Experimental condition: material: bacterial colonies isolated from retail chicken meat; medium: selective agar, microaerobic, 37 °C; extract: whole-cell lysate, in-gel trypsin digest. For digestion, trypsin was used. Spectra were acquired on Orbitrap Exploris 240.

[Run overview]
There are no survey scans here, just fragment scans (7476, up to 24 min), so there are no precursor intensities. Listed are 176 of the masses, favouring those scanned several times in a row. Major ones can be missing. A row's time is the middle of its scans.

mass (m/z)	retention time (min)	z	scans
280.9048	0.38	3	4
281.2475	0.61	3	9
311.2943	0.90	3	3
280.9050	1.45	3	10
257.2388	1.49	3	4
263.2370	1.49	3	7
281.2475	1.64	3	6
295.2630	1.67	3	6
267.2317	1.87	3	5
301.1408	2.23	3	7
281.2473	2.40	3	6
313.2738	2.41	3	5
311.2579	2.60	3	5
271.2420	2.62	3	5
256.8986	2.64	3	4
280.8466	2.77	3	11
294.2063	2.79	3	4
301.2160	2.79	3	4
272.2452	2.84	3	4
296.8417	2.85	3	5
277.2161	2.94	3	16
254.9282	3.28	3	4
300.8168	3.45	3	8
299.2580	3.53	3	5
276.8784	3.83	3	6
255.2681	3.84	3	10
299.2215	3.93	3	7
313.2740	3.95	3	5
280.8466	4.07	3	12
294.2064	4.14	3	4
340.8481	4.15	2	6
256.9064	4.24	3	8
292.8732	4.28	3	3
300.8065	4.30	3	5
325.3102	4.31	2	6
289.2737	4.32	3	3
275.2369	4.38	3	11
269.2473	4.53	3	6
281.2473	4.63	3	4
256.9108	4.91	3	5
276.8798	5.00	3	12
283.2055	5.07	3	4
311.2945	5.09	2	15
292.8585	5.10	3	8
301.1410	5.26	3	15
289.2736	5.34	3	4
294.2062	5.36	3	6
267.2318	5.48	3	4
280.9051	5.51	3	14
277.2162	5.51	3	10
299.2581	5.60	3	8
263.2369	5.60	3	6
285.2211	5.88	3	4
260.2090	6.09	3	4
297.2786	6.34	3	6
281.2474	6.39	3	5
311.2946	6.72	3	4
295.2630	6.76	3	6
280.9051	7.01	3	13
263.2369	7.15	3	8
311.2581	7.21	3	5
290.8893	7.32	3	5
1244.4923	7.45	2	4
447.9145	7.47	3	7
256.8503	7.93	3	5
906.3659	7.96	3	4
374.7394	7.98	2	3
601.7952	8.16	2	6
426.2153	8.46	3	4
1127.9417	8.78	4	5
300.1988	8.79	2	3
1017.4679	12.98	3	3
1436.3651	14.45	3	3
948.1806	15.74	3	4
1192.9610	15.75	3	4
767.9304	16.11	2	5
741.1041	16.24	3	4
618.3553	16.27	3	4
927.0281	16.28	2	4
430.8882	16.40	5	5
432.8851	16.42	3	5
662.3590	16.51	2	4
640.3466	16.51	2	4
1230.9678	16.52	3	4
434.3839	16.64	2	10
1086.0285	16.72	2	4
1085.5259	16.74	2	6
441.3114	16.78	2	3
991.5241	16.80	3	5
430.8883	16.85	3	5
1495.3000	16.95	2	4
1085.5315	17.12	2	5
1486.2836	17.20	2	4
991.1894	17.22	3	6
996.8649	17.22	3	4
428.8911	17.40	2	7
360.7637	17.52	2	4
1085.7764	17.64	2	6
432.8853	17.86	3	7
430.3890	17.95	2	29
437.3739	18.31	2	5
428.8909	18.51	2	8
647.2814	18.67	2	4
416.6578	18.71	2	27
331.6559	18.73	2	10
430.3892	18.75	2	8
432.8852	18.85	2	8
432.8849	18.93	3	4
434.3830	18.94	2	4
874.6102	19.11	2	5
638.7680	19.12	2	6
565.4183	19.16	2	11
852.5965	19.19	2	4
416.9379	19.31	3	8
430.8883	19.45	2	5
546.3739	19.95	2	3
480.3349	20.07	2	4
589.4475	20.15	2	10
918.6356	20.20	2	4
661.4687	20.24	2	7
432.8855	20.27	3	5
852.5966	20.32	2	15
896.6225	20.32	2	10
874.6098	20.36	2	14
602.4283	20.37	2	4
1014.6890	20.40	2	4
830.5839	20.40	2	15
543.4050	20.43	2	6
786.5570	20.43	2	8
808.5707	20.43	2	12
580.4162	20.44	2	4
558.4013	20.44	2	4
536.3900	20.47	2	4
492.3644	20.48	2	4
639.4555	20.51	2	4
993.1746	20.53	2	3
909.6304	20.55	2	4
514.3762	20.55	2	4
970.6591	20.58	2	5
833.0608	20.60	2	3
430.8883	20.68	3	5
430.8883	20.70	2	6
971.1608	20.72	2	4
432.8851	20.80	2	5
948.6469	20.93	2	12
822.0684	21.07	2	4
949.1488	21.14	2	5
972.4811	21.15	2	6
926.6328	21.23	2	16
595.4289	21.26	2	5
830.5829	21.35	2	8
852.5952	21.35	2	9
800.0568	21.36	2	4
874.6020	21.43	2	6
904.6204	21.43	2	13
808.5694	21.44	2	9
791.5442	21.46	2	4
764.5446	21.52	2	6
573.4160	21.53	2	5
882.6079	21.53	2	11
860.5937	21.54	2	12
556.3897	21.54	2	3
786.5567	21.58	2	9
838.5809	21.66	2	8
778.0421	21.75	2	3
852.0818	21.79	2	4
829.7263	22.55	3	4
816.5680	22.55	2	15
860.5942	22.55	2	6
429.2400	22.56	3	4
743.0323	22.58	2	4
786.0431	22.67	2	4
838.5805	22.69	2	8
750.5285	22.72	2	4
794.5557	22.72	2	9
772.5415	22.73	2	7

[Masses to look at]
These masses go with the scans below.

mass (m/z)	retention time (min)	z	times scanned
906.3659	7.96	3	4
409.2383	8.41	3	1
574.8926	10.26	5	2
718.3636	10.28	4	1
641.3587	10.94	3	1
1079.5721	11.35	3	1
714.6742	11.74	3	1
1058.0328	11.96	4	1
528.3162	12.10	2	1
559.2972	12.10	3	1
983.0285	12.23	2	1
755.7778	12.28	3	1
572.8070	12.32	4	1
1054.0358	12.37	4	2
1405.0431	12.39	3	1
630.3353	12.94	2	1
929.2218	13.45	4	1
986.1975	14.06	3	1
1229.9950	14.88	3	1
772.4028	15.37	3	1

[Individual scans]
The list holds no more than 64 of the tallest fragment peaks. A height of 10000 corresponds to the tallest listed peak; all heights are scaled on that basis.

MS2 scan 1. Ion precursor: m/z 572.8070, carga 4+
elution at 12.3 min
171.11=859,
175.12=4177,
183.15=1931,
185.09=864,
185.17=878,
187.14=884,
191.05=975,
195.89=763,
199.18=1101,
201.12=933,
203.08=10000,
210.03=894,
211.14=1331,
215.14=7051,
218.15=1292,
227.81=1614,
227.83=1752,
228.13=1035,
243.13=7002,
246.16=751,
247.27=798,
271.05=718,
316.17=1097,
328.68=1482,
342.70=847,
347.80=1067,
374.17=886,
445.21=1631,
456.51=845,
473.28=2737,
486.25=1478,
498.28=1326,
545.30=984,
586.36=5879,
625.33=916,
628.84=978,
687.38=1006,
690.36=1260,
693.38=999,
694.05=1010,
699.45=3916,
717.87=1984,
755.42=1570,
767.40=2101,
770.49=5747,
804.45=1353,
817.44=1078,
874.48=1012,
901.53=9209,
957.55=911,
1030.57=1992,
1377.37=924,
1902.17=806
Fragment annotation: y14^2 = 767.40 | y13^2 = 717.87 | b7 = 755.42 | b6^2 = 328.68 | b4 = 486.25 | y2 = 218.15 | y2-17 = 201.12
First choice: KGYHVAVVDAALDRLEDAFAK (confidence 0.90)

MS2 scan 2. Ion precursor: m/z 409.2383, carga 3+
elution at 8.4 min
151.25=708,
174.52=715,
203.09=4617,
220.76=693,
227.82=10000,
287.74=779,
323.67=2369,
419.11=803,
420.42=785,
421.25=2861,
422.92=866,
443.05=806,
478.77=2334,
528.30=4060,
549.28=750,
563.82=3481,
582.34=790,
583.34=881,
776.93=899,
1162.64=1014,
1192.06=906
Fragment annotation: y10^2 = 528.30 | y11^2 = 563.82 | y8^2 = 421.25 | y9^2 = 478.77
First choice: VAVDTGVVRGPR (confidence 0.90)

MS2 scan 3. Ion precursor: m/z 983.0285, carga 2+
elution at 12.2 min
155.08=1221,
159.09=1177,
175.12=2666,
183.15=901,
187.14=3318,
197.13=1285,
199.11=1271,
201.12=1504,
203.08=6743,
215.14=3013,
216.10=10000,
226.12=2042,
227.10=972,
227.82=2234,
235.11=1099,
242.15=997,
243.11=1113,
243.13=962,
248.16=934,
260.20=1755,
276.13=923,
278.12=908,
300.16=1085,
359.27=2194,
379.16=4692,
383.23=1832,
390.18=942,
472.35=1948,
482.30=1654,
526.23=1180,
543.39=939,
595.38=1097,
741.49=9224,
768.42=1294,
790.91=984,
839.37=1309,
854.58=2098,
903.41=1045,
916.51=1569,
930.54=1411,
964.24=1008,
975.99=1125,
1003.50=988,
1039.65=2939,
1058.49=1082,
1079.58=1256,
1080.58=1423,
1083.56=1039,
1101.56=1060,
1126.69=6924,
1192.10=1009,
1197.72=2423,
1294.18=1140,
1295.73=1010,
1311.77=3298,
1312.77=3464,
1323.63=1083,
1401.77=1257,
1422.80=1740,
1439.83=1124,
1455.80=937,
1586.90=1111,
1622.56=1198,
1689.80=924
Fragment annotation: b2 = 216.10 | y7 = 741.49 | y11 = 1126.69 | b3 = 379.16 | y13 M+1 = 1312.77 | y13 = 1311.77 | y10 = 1039.65 | y12 = 1197.72 | y3 = 359.27 | y8 = 854.58 | y4 = 472.35 | internal LPTA = 383.23 | y2 = 260.20 | y14-17 = 1422.80 | internal PTALV = 482.30 | b7 = 839.37 | internal PT = 199.11 | b4 = 526.23 | y14 = 1439.83 | internal QN = 243.11 | y15 = 1586.90 | internal PTALVL = 595.38 | internal QL = 242.15 | internal FQN = 390.18 | y5 = 543.39 | internal FQ = 276.13 | internal NY = 278.12
First choice: TNYFQNASGQLPTALVLK (confidence 0.99)

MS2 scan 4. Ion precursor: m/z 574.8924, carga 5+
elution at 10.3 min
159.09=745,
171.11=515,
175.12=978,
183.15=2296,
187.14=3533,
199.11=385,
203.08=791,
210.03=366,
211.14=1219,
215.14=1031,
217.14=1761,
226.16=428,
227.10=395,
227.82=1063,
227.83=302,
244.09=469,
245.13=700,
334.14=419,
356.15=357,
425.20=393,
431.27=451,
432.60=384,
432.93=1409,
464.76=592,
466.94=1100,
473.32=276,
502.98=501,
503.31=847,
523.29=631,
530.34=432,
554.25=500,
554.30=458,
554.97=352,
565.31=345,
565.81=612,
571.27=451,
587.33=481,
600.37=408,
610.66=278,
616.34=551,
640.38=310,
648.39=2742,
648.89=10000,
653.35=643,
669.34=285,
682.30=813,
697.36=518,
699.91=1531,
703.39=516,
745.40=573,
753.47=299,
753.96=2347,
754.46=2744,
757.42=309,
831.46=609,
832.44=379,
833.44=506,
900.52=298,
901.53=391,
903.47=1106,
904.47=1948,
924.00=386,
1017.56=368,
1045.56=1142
Fragment annotation: y13^2 = 699.91 | y10 = 1045.56 | y13^3 = 466.94 | y1 = 175.12 | b6 = 682.30 | W immonium = 159.09 | y10^2 = 523.29 | y16^3 = 616.34 | y18^3 = 697.36 | a2 = 171.11 | b5 = 554.25 | y11^2 = 587.33 | y15^3 = 554.30 | y4 = 431.27 | y5 = 530.34 | b4 = 425.20 | y16^2 = 924.00 | b2 = 199.11 | internal PEE = 356.15 | y14^2 = 757.42
First choice: PTPEEQVDQWFDPKKPSTTEVGAKR (confidence 0.99)

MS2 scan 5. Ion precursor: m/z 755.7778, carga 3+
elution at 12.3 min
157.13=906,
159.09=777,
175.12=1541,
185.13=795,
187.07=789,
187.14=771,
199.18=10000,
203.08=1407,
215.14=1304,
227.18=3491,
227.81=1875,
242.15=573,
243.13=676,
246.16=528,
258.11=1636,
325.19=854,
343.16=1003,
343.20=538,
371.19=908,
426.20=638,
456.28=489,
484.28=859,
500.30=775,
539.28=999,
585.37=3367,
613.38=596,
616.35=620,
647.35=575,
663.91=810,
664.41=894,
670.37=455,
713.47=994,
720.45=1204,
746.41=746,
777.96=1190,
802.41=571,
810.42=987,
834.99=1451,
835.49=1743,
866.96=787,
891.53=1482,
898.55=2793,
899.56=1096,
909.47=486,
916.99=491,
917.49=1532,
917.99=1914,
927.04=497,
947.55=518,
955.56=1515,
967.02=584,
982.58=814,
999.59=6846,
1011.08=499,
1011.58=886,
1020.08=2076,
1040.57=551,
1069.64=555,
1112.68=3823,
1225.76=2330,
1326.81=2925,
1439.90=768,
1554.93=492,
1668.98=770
Fragment annotation: a2 = 199.18 | y9 = 999.59 | y10 = 1112.68 | b2 = 227.18 | y5 = 585.37 | y12 = 1326.81 | y8 = 898.55 | y11 = 1225.76 | y19^2 = 1020.08 | y15^2 M+1 = 835.49 | internal EGA = 258.11 | y1 = 175.12 | y18^2 = 955.56 | y16^2 = 891.53 | y15^2 = 834.99 | internal LT = 215.14 | y13^2 = 720.45 | y14^2 = 777.96 | internal IND = 343.16 | y6 = 713.47 | internal IEGA = 371.19 | internal AI-28 = 157.13 | y12^2 M+1 = 664.41 | y19-18^2 M+1 = 1011.58 | b5 = 484.28 | y9-17 = 982.58 | y12^2 = 663.91 | internal AI = 185.13 | internal EG = 187.07 | y9^2 = 500.30 | internal LT-28 = 187.14 | y13 = 1439.90 | internal IE = 243.13 | y11^2 = 613.38 | internal GAI = 242.15 | b10 = 1040.57 | y19-18^2 = 1011.08 | y17^2 = 927.04 | y14 = 1554.93 | a5 = 456.28
First choice: LIEGAINDLTLITGQKPIVTR (confidence 0.99)

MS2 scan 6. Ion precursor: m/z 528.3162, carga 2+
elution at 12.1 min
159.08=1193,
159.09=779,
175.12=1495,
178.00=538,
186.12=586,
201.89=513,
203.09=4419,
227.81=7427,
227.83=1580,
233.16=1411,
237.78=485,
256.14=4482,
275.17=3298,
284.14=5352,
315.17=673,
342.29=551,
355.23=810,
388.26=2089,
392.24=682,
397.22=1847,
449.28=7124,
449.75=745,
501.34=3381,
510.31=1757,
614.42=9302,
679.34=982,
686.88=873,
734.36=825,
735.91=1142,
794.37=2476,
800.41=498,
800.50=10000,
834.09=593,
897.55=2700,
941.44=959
Fragment annotation: y7 = 800.50 | y6 = 614.42 | y8^2 = 449.28 | internal PW = 284.14 | internal PW-28 = 256.14 | y5 = 501.34 | y3 = 275.17 | y8 = 897.55 | y4 = 388.26 | internal PWL = 397.22 | internal PWLL = 510.31 | b2 = 159.08 | internal LIGA = 355.23 | W immonium = 159.09 | y7-17^2 = 392.24
First choice: SAPWLLIGAK (confidence 0.99)

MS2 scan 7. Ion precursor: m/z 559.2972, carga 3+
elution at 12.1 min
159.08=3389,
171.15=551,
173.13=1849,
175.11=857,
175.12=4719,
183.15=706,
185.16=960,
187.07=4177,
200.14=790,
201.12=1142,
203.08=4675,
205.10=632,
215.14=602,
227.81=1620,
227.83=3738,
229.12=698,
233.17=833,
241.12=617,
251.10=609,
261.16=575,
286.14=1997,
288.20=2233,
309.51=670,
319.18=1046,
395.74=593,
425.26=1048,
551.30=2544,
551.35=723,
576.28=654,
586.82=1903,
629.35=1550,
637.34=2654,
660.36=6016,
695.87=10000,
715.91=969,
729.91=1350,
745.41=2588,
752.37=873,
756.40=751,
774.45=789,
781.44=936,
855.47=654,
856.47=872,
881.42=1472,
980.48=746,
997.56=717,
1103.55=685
Fragment annotation: y12^2 = 695.87 | y11^2 = 660.36 | y1 = 175.12 | b2 = 187.07 | a2 = 159.08 | y13^2 = 745.41 | y9^2 = 551.30 | y2 = 288.20 | b3 = 286.14 | y10^2 = 586.82 | y6-17 = 756.40 | y7-17 = 855.47
First choice: DAVAFATQVAERELR (confidence 0.99)

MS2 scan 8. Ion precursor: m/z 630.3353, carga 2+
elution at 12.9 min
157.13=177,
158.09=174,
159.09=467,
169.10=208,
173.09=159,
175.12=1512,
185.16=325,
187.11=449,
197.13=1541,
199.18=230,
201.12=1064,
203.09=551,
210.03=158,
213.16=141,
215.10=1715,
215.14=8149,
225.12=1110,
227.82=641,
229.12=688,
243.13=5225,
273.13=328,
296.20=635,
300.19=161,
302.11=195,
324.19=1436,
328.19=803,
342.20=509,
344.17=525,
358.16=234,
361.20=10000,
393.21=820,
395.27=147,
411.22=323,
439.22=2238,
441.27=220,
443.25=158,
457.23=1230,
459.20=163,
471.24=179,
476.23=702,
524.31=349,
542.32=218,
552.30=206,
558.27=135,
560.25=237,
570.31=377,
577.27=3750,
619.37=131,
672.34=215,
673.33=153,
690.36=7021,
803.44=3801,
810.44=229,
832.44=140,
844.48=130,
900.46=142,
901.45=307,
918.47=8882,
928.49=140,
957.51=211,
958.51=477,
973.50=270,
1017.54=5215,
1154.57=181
Fragment annotation: y2 = 361.20 | y7 = 918.47 | a2 = 215.14 | y5 = 690.36 | b2 = 243.13 | y8 = 1017.54 | y6 = 803.44 | y4 = 577.27 | b4-18 = 439.22 | internal VD = 215.10 | y1 = 175.12 | b3-18 = 324.19 | b4 = 457.23 | b2-18 = 225.12 | internal DI-28 = 201.12 | internal LVD = 328.19 | y3 = 476.23 | internal DI = 229.12 | y2-17 = 344.17 | b3 = 342.20 | W immonium = 159.09 | internal VD-28 = 187.11 | b5 = 570.31 | internal LV-28 = 185.16 | y7-17 = 901.45 | y4-17 = 560.25 | internal LVDI = 441.27 | a5 = 542.32 | y5-18 = 672.34 | b5-18 = 552.30 | internal DW = 302.11 | y1-17 = 158.09 | y3-17 = 459.20 | internal DIIT = 443.25 | y5-17 = 673.33 | y7-18 = 900.46 | internal LV = 213.16
First choice: ELVDIITDWR (confidence 0.99)

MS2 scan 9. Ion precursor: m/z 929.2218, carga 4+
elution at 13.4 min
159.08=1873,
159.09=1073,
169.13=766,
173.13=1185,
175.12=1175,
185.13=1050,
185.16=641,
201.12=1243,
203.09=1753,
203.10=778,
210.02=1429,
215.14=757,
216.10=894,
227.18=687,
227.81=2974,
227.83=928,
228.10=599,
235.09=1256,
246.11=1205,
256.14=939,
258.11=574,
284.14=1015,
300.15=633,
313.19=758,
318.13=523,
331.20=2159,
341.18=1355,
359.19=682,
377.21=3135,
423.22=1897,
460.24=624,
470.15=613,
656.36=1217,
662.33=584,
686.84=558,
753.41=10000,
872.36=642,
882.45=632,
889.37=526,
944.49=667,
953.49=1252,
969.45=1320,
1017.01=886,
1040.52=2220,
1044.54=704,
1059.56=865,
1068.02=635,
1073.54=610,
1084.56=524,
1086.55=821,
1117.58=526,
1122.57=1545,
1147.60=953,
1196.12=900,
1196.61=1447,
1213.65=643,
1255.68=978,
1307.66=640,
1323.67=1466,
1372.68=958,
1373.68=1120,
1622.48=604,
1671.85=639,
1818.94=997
Fragment annotation: y7 = 753.41 | y7^2 = 377.21 | y10 = 1040.52 | y3 = 331.20 | internal EPPV = 423.22 | b2 = 159.08 | b19^2 = 1122.57 | y12 = 1323.67 | b20^2 M+1 = 1196.61 | b4-18 = 341.18 | y9 = 953.49 | internal SI = 201.12 | y6 = 656.36 | b3 = 246.11 | internal SI-28 = 173.13 | W immonium = 159.09 | internal PW = 284.14 | b23-17^2 = 1372.68 | internal PW-28 = 256.14 | b20^2 = 1196.12 | y3-18 = 313.19 | b4 = 359.19 | y8 = 882.45 | y4 = 460.24 | b3-18 = 228.10 | y12^2 = 662.33
First choice: SASIVDPDFVWKRTDQWIVFPWSAEPPVEPSK (confidence 0.90)

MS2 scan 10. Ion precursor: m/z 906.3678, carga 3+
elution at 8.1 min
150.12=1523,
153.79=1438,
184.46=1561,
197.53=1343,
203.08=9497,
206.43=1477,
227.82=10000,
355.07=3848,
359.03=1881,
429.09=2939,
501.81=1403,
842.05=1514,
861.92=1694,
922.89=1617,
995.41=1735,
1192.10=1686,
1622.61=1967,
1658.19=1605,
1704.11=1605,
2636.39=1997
Fragment annotation: none
First choice: none found

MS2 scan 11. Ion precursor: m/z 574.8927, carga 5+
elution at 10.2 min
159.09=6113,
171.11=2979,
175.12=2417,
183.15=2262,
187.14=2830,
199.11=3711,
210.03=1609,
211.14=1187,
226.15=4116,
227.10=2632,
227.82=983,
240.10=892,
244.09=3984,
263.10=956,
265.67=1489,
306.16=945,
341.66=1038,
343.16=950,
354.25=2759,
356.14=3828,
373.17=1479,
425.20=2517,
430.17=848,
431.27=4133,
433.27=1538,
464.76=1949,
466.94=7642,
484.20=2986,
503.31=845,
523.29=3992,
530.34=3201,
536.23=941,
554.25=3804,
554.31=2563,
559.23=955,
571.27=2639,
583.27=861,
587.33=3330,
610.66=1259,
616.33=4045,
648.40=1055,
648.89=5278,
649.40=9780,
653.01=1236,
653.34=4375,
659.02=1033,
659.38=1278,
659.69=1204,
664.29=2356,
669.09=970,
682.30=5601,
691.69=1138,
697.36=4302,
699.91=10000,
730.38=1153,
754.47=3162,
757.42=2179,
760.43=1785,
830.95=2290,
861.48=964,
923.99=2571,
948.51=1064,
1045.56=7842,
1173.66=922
Same precursor as scan 4 and at about the same time. Recurring here: scan 4's y11^2, y13^2, y13^3, y14^2, y15^3, y16^2, y16^3 and y18^3.
Fragment annotation: y13^2 = 699.91 | y10 = 1045.56 | y13^3 = 466.94 | W immonium = 159.09 | b6 = 682.30 | y18^3 = 697.36 | y4 = 431.27 | internal PK = 226.15 | y16^3 = 616.33 | y10^2 = 523.29 | internal DQ = 244.09 | internal PEE = 356.14 | b5 = 554.25 | b2 = 199.11 | y11^2 = 587.33 | y5 = 530.34 | internal PEEQ = 484.20 | a2 = 171.11 | internal PKK = 354.25 | internal PE = 227.10 | y16^2 = 923.99 | y15^3 = 554.31 | b4 = 425.20 | y1 = 175.12 | b6-18 = 664.29 | y15^2 = 830.95 | y14^2 = 757.42 | y7 = 760.43 | y5^2 = 265.67 | y19^3 = 730.38 | y9 = 948.51 | y17^3 = 659.02 | y8 = 861.48 | internal FD = 263.10 | internal QVD = 343.16 | b5-18 = 536.23 | y11 = 1173.66 | internal PEEQV = 583.27 | internal DQW = 430.17
First choice: PTPEEQVDQWFDPKKPSTTEVGAKR (confidence 0.99)

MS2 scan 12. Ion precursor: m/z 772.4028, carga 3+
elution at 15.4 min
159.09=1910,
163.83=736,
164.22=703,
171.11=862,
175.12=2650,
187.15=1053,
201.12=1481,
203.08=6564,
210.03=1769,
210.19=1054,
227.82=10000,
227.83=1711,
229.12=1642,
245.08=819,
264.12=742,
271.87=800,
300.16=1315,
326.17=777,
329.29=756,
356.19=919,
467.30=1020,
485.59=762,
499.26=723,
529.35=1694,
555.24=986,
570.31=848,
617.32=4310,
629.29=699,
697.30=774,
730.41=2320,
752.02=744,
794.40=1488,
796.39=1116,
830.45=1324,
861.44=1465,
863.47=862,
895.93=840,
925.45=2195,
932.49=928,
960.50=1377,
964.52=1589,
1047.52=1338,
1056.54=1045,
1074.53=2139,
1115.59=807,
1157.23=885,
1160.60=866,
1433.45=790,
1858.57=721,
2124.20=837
Fragment annotation: y6 = 617.32 | y7 = 730.41 | y8 = 861.44 | y10 = 1047.52 | internal IDA = 300.16 | b8 = 796.39 | b10 = 1056.54 | y9 = 932.49 | b4 = 356.19 | y11 = 1160.60
First choice: AAVNPDEVLFVIDAMIGQDAVK (confidence 0.90)

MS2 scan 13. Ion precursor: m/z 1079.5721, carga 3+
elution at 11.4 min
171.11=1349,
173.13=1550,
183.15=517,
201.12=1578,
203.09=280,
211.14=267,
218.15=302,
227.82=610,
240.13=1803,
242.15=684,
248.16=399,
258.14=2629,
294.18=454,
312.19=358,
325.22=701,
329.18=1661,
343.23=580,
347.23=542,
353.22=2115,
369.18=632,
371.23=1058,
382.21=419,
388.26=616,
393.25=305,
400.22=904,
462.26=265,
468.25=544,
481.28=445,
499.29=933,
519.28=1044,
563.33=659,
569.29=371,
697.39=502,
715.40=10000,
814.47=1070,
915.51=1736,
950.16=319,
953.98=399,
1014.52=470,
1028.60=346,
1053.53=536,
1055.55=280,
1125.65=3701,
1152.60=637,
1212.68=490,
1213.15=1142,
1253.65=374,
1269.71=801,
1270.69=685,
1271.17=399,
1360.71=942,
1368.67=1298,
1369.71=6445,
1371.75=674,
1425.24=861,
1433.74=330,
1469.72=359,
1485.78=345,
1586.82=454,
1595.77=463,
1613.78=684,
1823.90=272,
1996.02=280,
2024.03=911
Fragment annotation: y7 = 715.40 | y27^2 = 1369.71 | y11 = 1125.65 | b3 = 258.14 | b4-18 = 353.22 | b3-18 = 240.13 | y9 = 915.51 | internal SLQ = 329.18 | internal SL = 201.12 | internal SL-28 = 173.13 | b2 = 171.11 | y24^2 = 1213.15 | y8 = 814.47 | b4 = 371.23 | y5 = 519.28 | y27-18^2 = 1360.71 | b5 = 499.29 | y28-17^2 = 1425.24 | y13 = 1269.71 | internal LQ = 242.15 | y11^2 = 563.33 | b23-18^2 = 1152.60 | internal PVGD = 369.18 | a4 = 343.23 | internal PVGDV = 468.25 | y3 = 347.23 | internal PI-28 = 183.15 | b7 = 697.39 | y12 = 1212.68 | y16 = 1586.82 | internal PIT-18 = 294.18 | b5-18 = 481.28 | y2 = 248.16 | internal PVGDVT = 569.29 | internal PIT = 312.19 | y10 = 1028.60 | y15 = 1485.78 | y28^2 = 1433.74 | internal PI = 211.14 | y4 = 462.26
First choice: AVSLQPTDGLVRGQEVTDTGSPITVPVGDVTK (confidence 0.99)

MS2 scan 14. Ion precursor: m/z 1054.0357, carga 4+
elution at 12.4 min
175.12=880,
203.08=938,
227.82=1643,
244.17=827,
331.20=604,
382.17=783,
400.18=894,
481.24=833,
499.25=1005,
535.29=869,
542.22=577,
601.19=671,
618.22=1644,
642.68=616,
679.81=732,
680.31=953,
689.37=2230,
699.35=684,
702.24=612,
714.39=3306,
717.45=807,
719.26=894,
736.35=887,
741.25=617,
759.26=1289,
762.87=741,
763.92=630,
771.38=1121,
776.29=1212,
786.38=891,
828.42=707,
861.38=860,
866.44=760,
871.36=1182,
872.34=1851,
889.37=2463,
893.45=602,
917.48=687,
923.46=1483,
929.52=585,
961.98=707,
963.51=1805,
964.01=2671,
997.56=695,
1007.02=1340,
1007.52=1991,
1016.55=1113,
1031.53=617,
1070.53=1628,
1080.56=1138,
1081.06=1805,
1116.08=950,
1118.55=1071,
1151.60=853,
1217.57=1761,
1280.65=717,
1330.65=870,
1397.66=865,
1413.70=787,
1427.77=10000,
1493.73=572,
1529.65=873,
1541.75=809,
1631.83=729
Fragment annotation: y14 = 1427.77 | y14^2 = 714.39 | y19^2 M+1 = 964.01 | y20^2 M+1 = 1007.52 | y19^2 = 963.51 | y21^2 M+1 = 1081.06 | y20^2 = 1007.02 | y21^2 = 1080.56 | b13^2 = 771.38 | y9 = 1016.55 | internal QIEQ = 499.25 | y22^2 = 1116.08 | internal EQAA = 400.18 | y1 = 175.12 | y23^2 = 1151.60 | b13 = 1541.75 | y6 = 717.45 | b12 = 1413.70 | b13-17^2 = 762.87 | y15^2 = 763.92 | y19^3 = 642.68 | y8 = 929.52
First choice: FTLNQNPINHYAQIEQAAFSPSNTVPGTGVSPDKMLLGR (confidence 0.90)

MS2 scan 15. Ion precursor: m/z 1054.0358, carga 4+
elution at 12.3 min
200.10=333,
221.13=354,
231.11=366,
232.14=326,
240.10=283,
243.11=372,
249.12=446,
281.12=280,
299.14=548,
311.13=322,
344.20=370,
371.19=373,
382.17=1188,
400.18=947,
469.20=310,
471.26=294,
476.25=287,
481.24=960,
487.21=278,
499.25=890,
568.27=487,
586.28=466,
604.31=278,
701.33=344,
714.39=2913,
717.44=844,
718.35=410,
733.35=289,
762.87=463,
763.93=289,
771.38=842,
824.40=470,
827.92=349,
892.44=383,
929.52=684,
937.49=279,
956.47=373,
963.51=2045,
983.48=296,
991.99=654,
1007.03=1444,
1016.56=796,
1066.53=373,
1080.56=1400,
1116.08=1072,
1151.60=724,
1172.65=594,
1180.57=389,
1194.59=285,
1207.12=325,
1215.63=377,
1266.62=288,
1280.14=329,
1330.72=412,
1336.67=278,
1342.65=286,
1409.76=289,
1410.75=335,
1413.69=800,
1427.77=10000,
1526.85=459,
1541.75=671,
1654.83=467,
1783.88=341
The same precursor as scan 14 and at about the same time. The peaks in common include scan 14's y9, y14, y14^2, y19^2, y20^2, y21^2, y22^2 and y23^2.
Fragment annotation: y14 = 1427.77 | y14^2 = 714.39 | y19^2 = 963.51 | y20^2 = 1007.03 | y21^2 = 1080.56 | y22^2 = 1116.08 | internal EQAA = 400.18 | internal QIEQ = 499.25 | y6 = 717.44 | b13^2 = 771.38 | b12 = 1413.69 | y9 = 1016.56 | y23^2 = 1151.60 | y8 = 929.52 | b13 = 1541.75 | b17^2 = 991.99 | y11 = 1172.65 | internal PSN = 299.14 | b14 = 1654.83 | b13-17^2 = 762.87 | y15 = 1526.85 | b2 = 249.12 | y13 = 1330.72 | b6 = 718.35 | b15^2 = 892.44 | y24^2 = 1215.63 | internal QIE = 371.19 | b16^2 = 956.47 | internal NQ = 243.11 | b3-18 = 344.20 | b2-18 = 231.11 | a2 = 221.13 | b14^2 = 827.92 | b6-17 = 701.33 | b15 = 1783.88 | y14-17 = 1410.75 | internal AQ = 200.10 | y25^2 = 1280.14 | y2 = 232.14 | y24-17^2 = 1207.12 | b17-17^2 = 983.48 | y14-18 = 1409.76 | b4 = 476.25 | b11 = 1342.65 | internal PSN-18 = 281.12 | b5 = 604.31
First choice: FTLNQNPINHYAQIEQAAFSPSNTVPGTGVSPDKMLLGR (confidence 0.99)

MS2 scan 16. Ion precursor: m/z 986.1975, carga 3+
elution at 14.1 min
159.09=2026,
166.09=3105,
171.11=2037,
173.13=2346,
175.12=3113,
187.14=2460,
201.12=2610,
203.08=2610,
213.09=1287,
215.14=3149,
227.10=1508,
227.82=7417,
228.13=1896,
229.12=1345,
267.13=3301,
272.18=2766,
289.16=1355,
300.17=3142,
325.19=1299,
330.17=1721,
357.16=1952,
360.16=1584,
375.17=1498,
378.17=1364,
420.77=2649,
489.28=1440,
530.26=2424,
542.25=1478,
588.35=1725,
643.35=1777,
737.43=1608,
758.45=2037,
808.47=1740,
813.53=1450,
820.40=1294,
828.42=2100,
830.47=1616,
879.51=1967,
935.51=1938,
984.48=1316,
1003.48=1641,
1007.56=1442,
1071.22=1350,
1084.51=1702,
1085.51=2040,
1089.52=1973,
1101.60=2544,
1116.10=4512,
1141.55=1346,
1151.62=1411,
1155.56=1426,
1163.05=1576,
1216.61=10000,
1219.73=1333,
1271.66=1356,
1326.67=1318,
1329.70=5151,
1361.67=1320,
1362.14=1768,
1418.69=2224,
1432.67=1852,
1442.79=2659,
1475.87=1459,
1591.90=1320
Fragment annotation: y21^2 = 1116.10 | b2 = 300.17 | y1 = 175.12 | a2 = 272.18 | W immonium = 159.09 | y14 = 1475.87 | y8 = 813.53 | y22^2 = 1151.62 | b25-17^2 = 1326.67
First choice: WLVQQAPDTLDVDSGIELYGKVVAALR (confidence 0.60)

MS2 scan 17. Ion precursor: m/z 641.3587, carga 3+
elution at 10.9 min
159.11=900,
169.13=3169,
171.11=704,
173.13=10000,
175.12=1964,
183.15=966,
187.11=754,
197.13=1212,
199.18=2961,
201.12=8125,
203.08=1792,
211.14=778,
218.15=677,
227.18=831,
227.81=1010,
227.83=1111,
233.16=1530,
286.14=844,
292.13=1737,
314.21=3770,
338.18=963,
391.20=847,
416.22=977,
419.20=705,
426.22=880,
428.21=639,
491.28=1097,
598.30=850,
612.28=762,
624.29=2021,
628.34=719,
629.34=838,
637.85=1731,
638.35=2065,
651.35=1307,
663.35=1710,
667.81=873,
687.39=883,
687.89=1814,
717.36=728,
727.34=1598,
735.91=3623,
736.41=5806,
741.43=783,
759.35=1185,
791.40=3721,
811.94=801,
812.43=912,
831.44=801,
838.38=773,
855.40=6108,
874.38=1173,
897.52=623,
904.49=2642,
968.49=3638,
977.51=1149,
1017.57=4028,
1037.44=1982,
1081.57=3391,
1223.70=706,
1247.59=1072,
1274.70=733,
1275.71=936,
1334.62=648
Fragment annotation: y15^2 M+1 = 812.43 | a2 = 159.11 | y15^2 = 811.94 | b2 = 187.11 | y11 = 1223.70
First choice: VSLGENVSYAVVKNTLTK (confidence 0.60)
Probably mixed in: TVLIQEM[Oxidation]IYR [z=2] - y1 = 175.12 | b2 = 201.12 | b3 = 314.21 | y2 = 338.18 | y4 = 598.30 | y5 = 727.34 | y6 = 855.40 | y7 = 968.49 | y8 = 1081.57

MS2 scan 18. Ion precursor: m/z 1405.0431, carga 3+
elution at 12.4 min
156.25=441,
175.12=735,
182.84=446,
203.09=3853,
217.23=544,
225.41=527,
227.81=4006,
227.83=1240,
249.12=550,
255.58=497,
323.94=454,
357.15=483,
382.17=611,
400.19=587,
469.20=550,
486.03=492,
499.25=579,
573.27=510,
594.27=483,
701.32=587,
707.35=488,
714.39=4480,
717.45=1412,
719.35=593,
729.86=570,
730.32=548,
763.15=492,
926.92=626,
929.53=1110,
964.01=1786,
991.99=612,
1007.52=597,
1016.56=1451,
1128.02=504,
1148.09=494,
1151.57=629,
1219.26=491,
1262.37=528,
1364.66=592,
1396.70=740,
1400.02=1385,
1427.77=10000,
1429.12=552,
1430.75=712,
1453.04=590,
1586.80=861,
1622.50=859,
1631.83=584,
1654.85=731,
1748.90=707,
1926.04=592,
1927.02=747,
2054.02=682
The same neutral mass as scan 14, in a different charge state and at about the same time. The peaks in common include that scan's y1, y6, y8, y9, y14 and y14^2.
Fragment annotation: y14 = 1427.77 | y14^2 = 714.39 | y9 = 1016.56 | y6 = 717.45 | y8 = 929.53 | y1 = 175.12 | b14 = 1654.85 | b18 = 2054.02 | b17^2 = 991.99 | internal EQAA = 400.19 | b6-17 = 701.32 | internal QIEQ = 499.25 | b2 = 249.12 | b12^2 = 707.35 | internal NQN = 357.15
First choice: FTLNQNPINHYAQIEQAAFSPSNTVPGTGVSPDKMLLGR (confidence 0.90)

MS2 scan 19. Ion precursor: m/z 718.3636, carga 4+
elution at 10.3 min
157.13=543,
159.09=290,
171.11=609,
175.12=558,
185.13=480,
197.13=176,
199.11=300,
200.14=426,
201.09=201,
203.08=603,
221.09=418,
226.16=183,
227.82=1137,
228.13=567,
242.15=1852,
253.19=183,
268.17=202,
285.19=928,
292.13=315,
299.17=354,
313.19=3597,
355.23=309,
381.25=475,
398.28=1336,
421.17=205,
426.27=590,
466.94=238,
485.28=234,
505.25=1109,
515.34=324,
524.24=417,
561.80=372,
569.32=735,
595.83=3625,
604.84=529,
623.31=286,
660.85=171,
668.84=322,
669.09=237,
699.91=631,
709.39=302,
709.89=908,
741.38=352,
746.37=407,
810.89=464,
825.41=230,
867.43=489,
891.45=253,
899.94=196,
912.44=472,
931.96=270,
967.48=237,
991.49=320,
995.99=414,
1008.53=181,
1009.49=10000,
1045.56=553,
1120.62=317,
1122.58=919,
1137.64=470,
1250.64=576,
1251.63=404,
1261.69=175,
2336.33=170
The same neutral mass as scan 4, in a different charge state and at about the same time. Recurring here: that scan's b2, y1, y10, y13^2 and y13^3.
Fragment annotation: y13^2 = 699.91 | a2 = 171.11 | y1 = 175.12 | y10 = 1045.56 | y23^4 = 668.84 | b2 = 199.11 | W immonium = 159.09 | y23^3 = 891.45 | y13^3 = 466.94 | y23^4 M+1 = 669.09 | a3 = 268.17
First choice: PTPEEQVDQWFDPKKPSTTEVGAKR (confidence 0.60)

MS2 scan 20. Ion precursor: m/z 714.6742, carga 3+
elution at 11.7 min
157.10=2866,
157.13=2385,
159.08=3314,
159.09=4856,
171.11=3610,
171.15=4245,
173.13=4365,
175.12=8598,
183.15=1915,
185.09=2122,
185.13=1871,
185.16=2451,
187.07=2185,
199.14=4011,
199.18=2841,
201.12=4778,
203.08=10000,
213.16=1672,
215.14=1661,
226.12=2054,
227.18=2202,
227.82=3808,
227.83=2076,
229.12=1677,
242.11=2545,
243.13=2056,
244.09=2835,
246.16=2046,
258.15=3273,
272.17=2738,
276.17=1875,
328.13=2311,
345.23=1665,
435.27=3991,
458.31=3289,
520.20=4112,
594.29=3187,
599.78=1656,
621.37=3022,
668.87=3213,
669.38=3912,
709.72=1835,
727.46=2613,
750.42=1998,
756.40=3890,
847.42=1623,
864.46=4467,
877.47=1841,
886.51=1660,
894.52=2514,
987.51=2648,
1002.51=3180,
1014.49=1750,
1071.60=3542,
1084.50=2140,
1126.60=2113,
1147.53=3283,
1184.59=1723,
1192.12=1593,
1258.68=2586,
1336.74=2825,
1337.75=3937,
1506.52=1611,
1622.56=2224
Fragment annotation: y1 = 175.12 | y7 = 864.46 | a2 = 159.08 | y4 = 458.31 | b11 = 1147.53 | y5 = 621.37 | b2 = 187.07 | y2 = 246.16 | y6 = 750.42 | y3 = 345.23
First choice: DATQIHGGYGFMNEYLVAR (confidence 0.99)

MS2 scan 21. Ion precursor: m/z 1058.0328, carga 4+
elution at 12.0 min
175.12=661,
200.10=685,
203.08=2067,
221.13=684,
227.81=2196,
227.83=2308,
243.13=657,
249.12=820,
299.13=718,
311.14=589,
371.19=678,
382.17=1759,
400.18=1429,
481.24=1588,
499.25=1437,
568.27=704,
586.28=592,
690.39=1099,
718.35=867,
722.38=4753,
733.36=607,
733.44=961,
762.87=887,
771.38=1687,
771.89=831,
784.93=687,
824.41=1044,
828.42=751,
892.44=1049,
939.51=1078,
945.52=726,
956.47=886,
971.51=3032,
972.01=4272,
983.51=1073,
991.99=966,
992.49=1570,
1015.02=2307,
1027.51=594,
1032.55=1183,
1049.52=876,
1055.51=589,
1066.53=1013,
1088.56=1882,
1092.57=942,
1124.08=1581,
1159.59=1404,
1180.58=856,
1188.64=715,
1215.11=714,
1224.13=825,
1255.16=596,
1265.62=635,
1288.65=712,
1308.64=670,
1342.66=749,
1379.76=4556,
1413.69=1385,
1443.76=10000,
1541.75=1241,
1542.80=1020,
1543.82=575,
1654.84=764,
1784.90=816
Relative to scan 15, the neutral mass is about 15.99 Da heavier. Recurring here: that scan's b11, b12, b13, b13^2, b14, b15^2, b16^2 and b17^2. Moved by the same mass: that scan's y6 to 733.44, y8 to 945.52, y9 to 1032.55, y11 to 1188.64, y14 to 1443.76.
Fragment annotation: y14 = 1443.76 | y14^2 = 722.38 | y14-64 = 1379.76 | y19^2 M+1 = 972.01 | y19^2 = 971.51 | y20^2 = 1015.02 | y21^2 = 1088.56 | b13^2 = 771.38 | y22^2 = 1124.08 | b17^2 M+1 = 992.49 | internal QIEQ = 499.25 | internal EQAA = 400.18 | y23^2 = 1159.59 | b12 = 1413.69 | b13 = 1541.75 | y9 = 1032.55 | y14-64^2 = 690.39 | y19-64^2 = 939.51 | b15^2 = 892.44 | b17^2 = 991.99 | y6 = 733.44 | b13-17^2 = 762.87 | b16^2 = 956.47 | b6 = 718.35 | b2 = 249.12 | b14 = 1654.84 | b11 = 1342.66 | y8 = 945.52 | internal PSN = 299.13 | y11 = 1188.64 | y24-17^2 = 1215.11 | internal AQ = 200.10 | a2 = 221.13 | internal QIE = 371.19 | y1 = 175.12 | internal IE = 243.13 | b18^2 = 1027.51
First choice: FTLNQNPINHYAQIEQAAFSPSNTVPGTGVSPDKM[Oxidation]LLGR (confidence 0.90)

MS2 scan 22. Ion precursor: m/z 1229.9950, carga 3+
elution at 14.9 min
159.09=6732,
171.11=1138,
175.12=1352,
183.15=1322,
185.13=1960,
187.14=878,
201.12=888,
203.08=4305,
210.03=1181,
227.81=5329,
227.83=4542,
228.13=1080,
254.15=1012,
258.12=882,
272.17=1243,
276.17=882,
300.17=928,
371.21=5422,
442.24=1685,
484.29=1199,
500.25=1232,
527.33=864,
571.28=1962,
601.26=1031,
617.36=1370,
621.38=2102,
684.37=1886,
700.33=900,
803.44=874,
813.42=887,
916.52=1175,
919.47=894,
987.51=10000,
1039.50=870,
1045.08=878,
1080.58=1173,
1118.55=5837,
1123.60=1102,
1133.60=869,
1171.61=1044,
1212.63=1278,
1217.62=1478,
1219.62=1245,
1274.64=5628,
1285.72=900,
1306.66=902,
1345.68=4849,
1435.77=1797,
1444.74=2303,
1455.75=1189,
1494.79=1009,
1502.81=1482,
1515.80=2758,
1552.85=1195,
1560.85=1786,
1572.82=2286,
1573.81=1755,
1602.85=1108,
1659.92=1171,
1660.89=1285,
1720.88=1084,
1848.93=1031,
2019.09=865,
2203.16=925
Fragment annotation: y9 = 987.51 | W immonium = 159.09 | y10 = 1118.55 | y12 = 1274.64 | b3 = 371.21 | y13 = 1345.68 | y14 = 1444.74 | y15 = 1572.82 | b2 = 185.13 | b6 = 684.37 | internal AWLA = 442.24 | y27^2 = 1502.81 | y11 = 1217.62 | y5 = 617.36 | y1 = 175.12 | internal WL-28 = 272.17 | internal WLAE = 500.25 | b4 = 484.29 | internal VA = 171.11 | y29^2 = 1602.85 | internal QV = 228.13 | internal WL = 300.17 | b23^2 = 1285.72 | internal AW = 258.12 | y2 = 276.17
First choice: IAWLAEPLQVDIHLLQQFQVAGVMPGTDVEITR (confidence 0.90)

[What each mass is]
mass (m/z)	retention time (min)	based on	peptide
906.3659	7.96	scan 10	unassigned
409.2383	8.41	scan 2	VAVDTGVVRGPR
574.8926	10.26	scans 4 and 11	PTPEEQVDQWFDPKKPSTTEVGAKR
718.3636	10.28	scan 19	PTPEEQVDQWFDPKKPSTTEVGAKR (uncertain)
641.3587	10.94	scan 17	VSLGENVSYAVVKNTLTK (uncertain)
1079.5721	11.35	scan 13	AVSLQPTDGLVRGQEVTDTGSPITVPVGDVTK
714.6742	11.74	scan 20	DATQIHGGYGFMNEYLVAR
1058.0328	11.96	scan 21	FTLNQNPINHYAQIEQAAFSPSNTVPGTGVSPDKM[Oxidation]LLGR
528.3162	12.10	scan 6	SAPWLLIGAK
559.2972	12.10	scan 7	DAVAFATQVAERELR
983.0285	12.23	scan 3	TNYFQNASGQLPTALVLK
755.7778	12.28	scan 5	LIEGAINDLTLITGQKPIVTR
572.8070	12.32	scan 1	KGYHVAVVDAALDRLEDAFAK
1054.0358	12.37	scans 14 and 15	FTLNQNPINHYAQIEQAAFSPSNTVPGTGVSPDKMLLGR
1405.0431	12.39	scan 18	FTLNQNPINHYAQIEQAAFSPSNTVPGTGVSPDKMLLGR
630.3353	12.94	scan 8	ELVDIITDWR
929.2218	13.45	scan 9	SASIVDPDFVWKRTDQWIVFPWSAEPPVEPSK
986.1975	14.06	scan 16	WLVQQAPDTLDVDSGIELYGKVVAALR (uncertain)
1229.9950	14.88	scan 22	IAWLAEPLQVDIHLLQQFQVAGVMPGTDVEITR
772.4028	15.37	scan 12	AAVNPDEVLFVIDAMIGQDAVK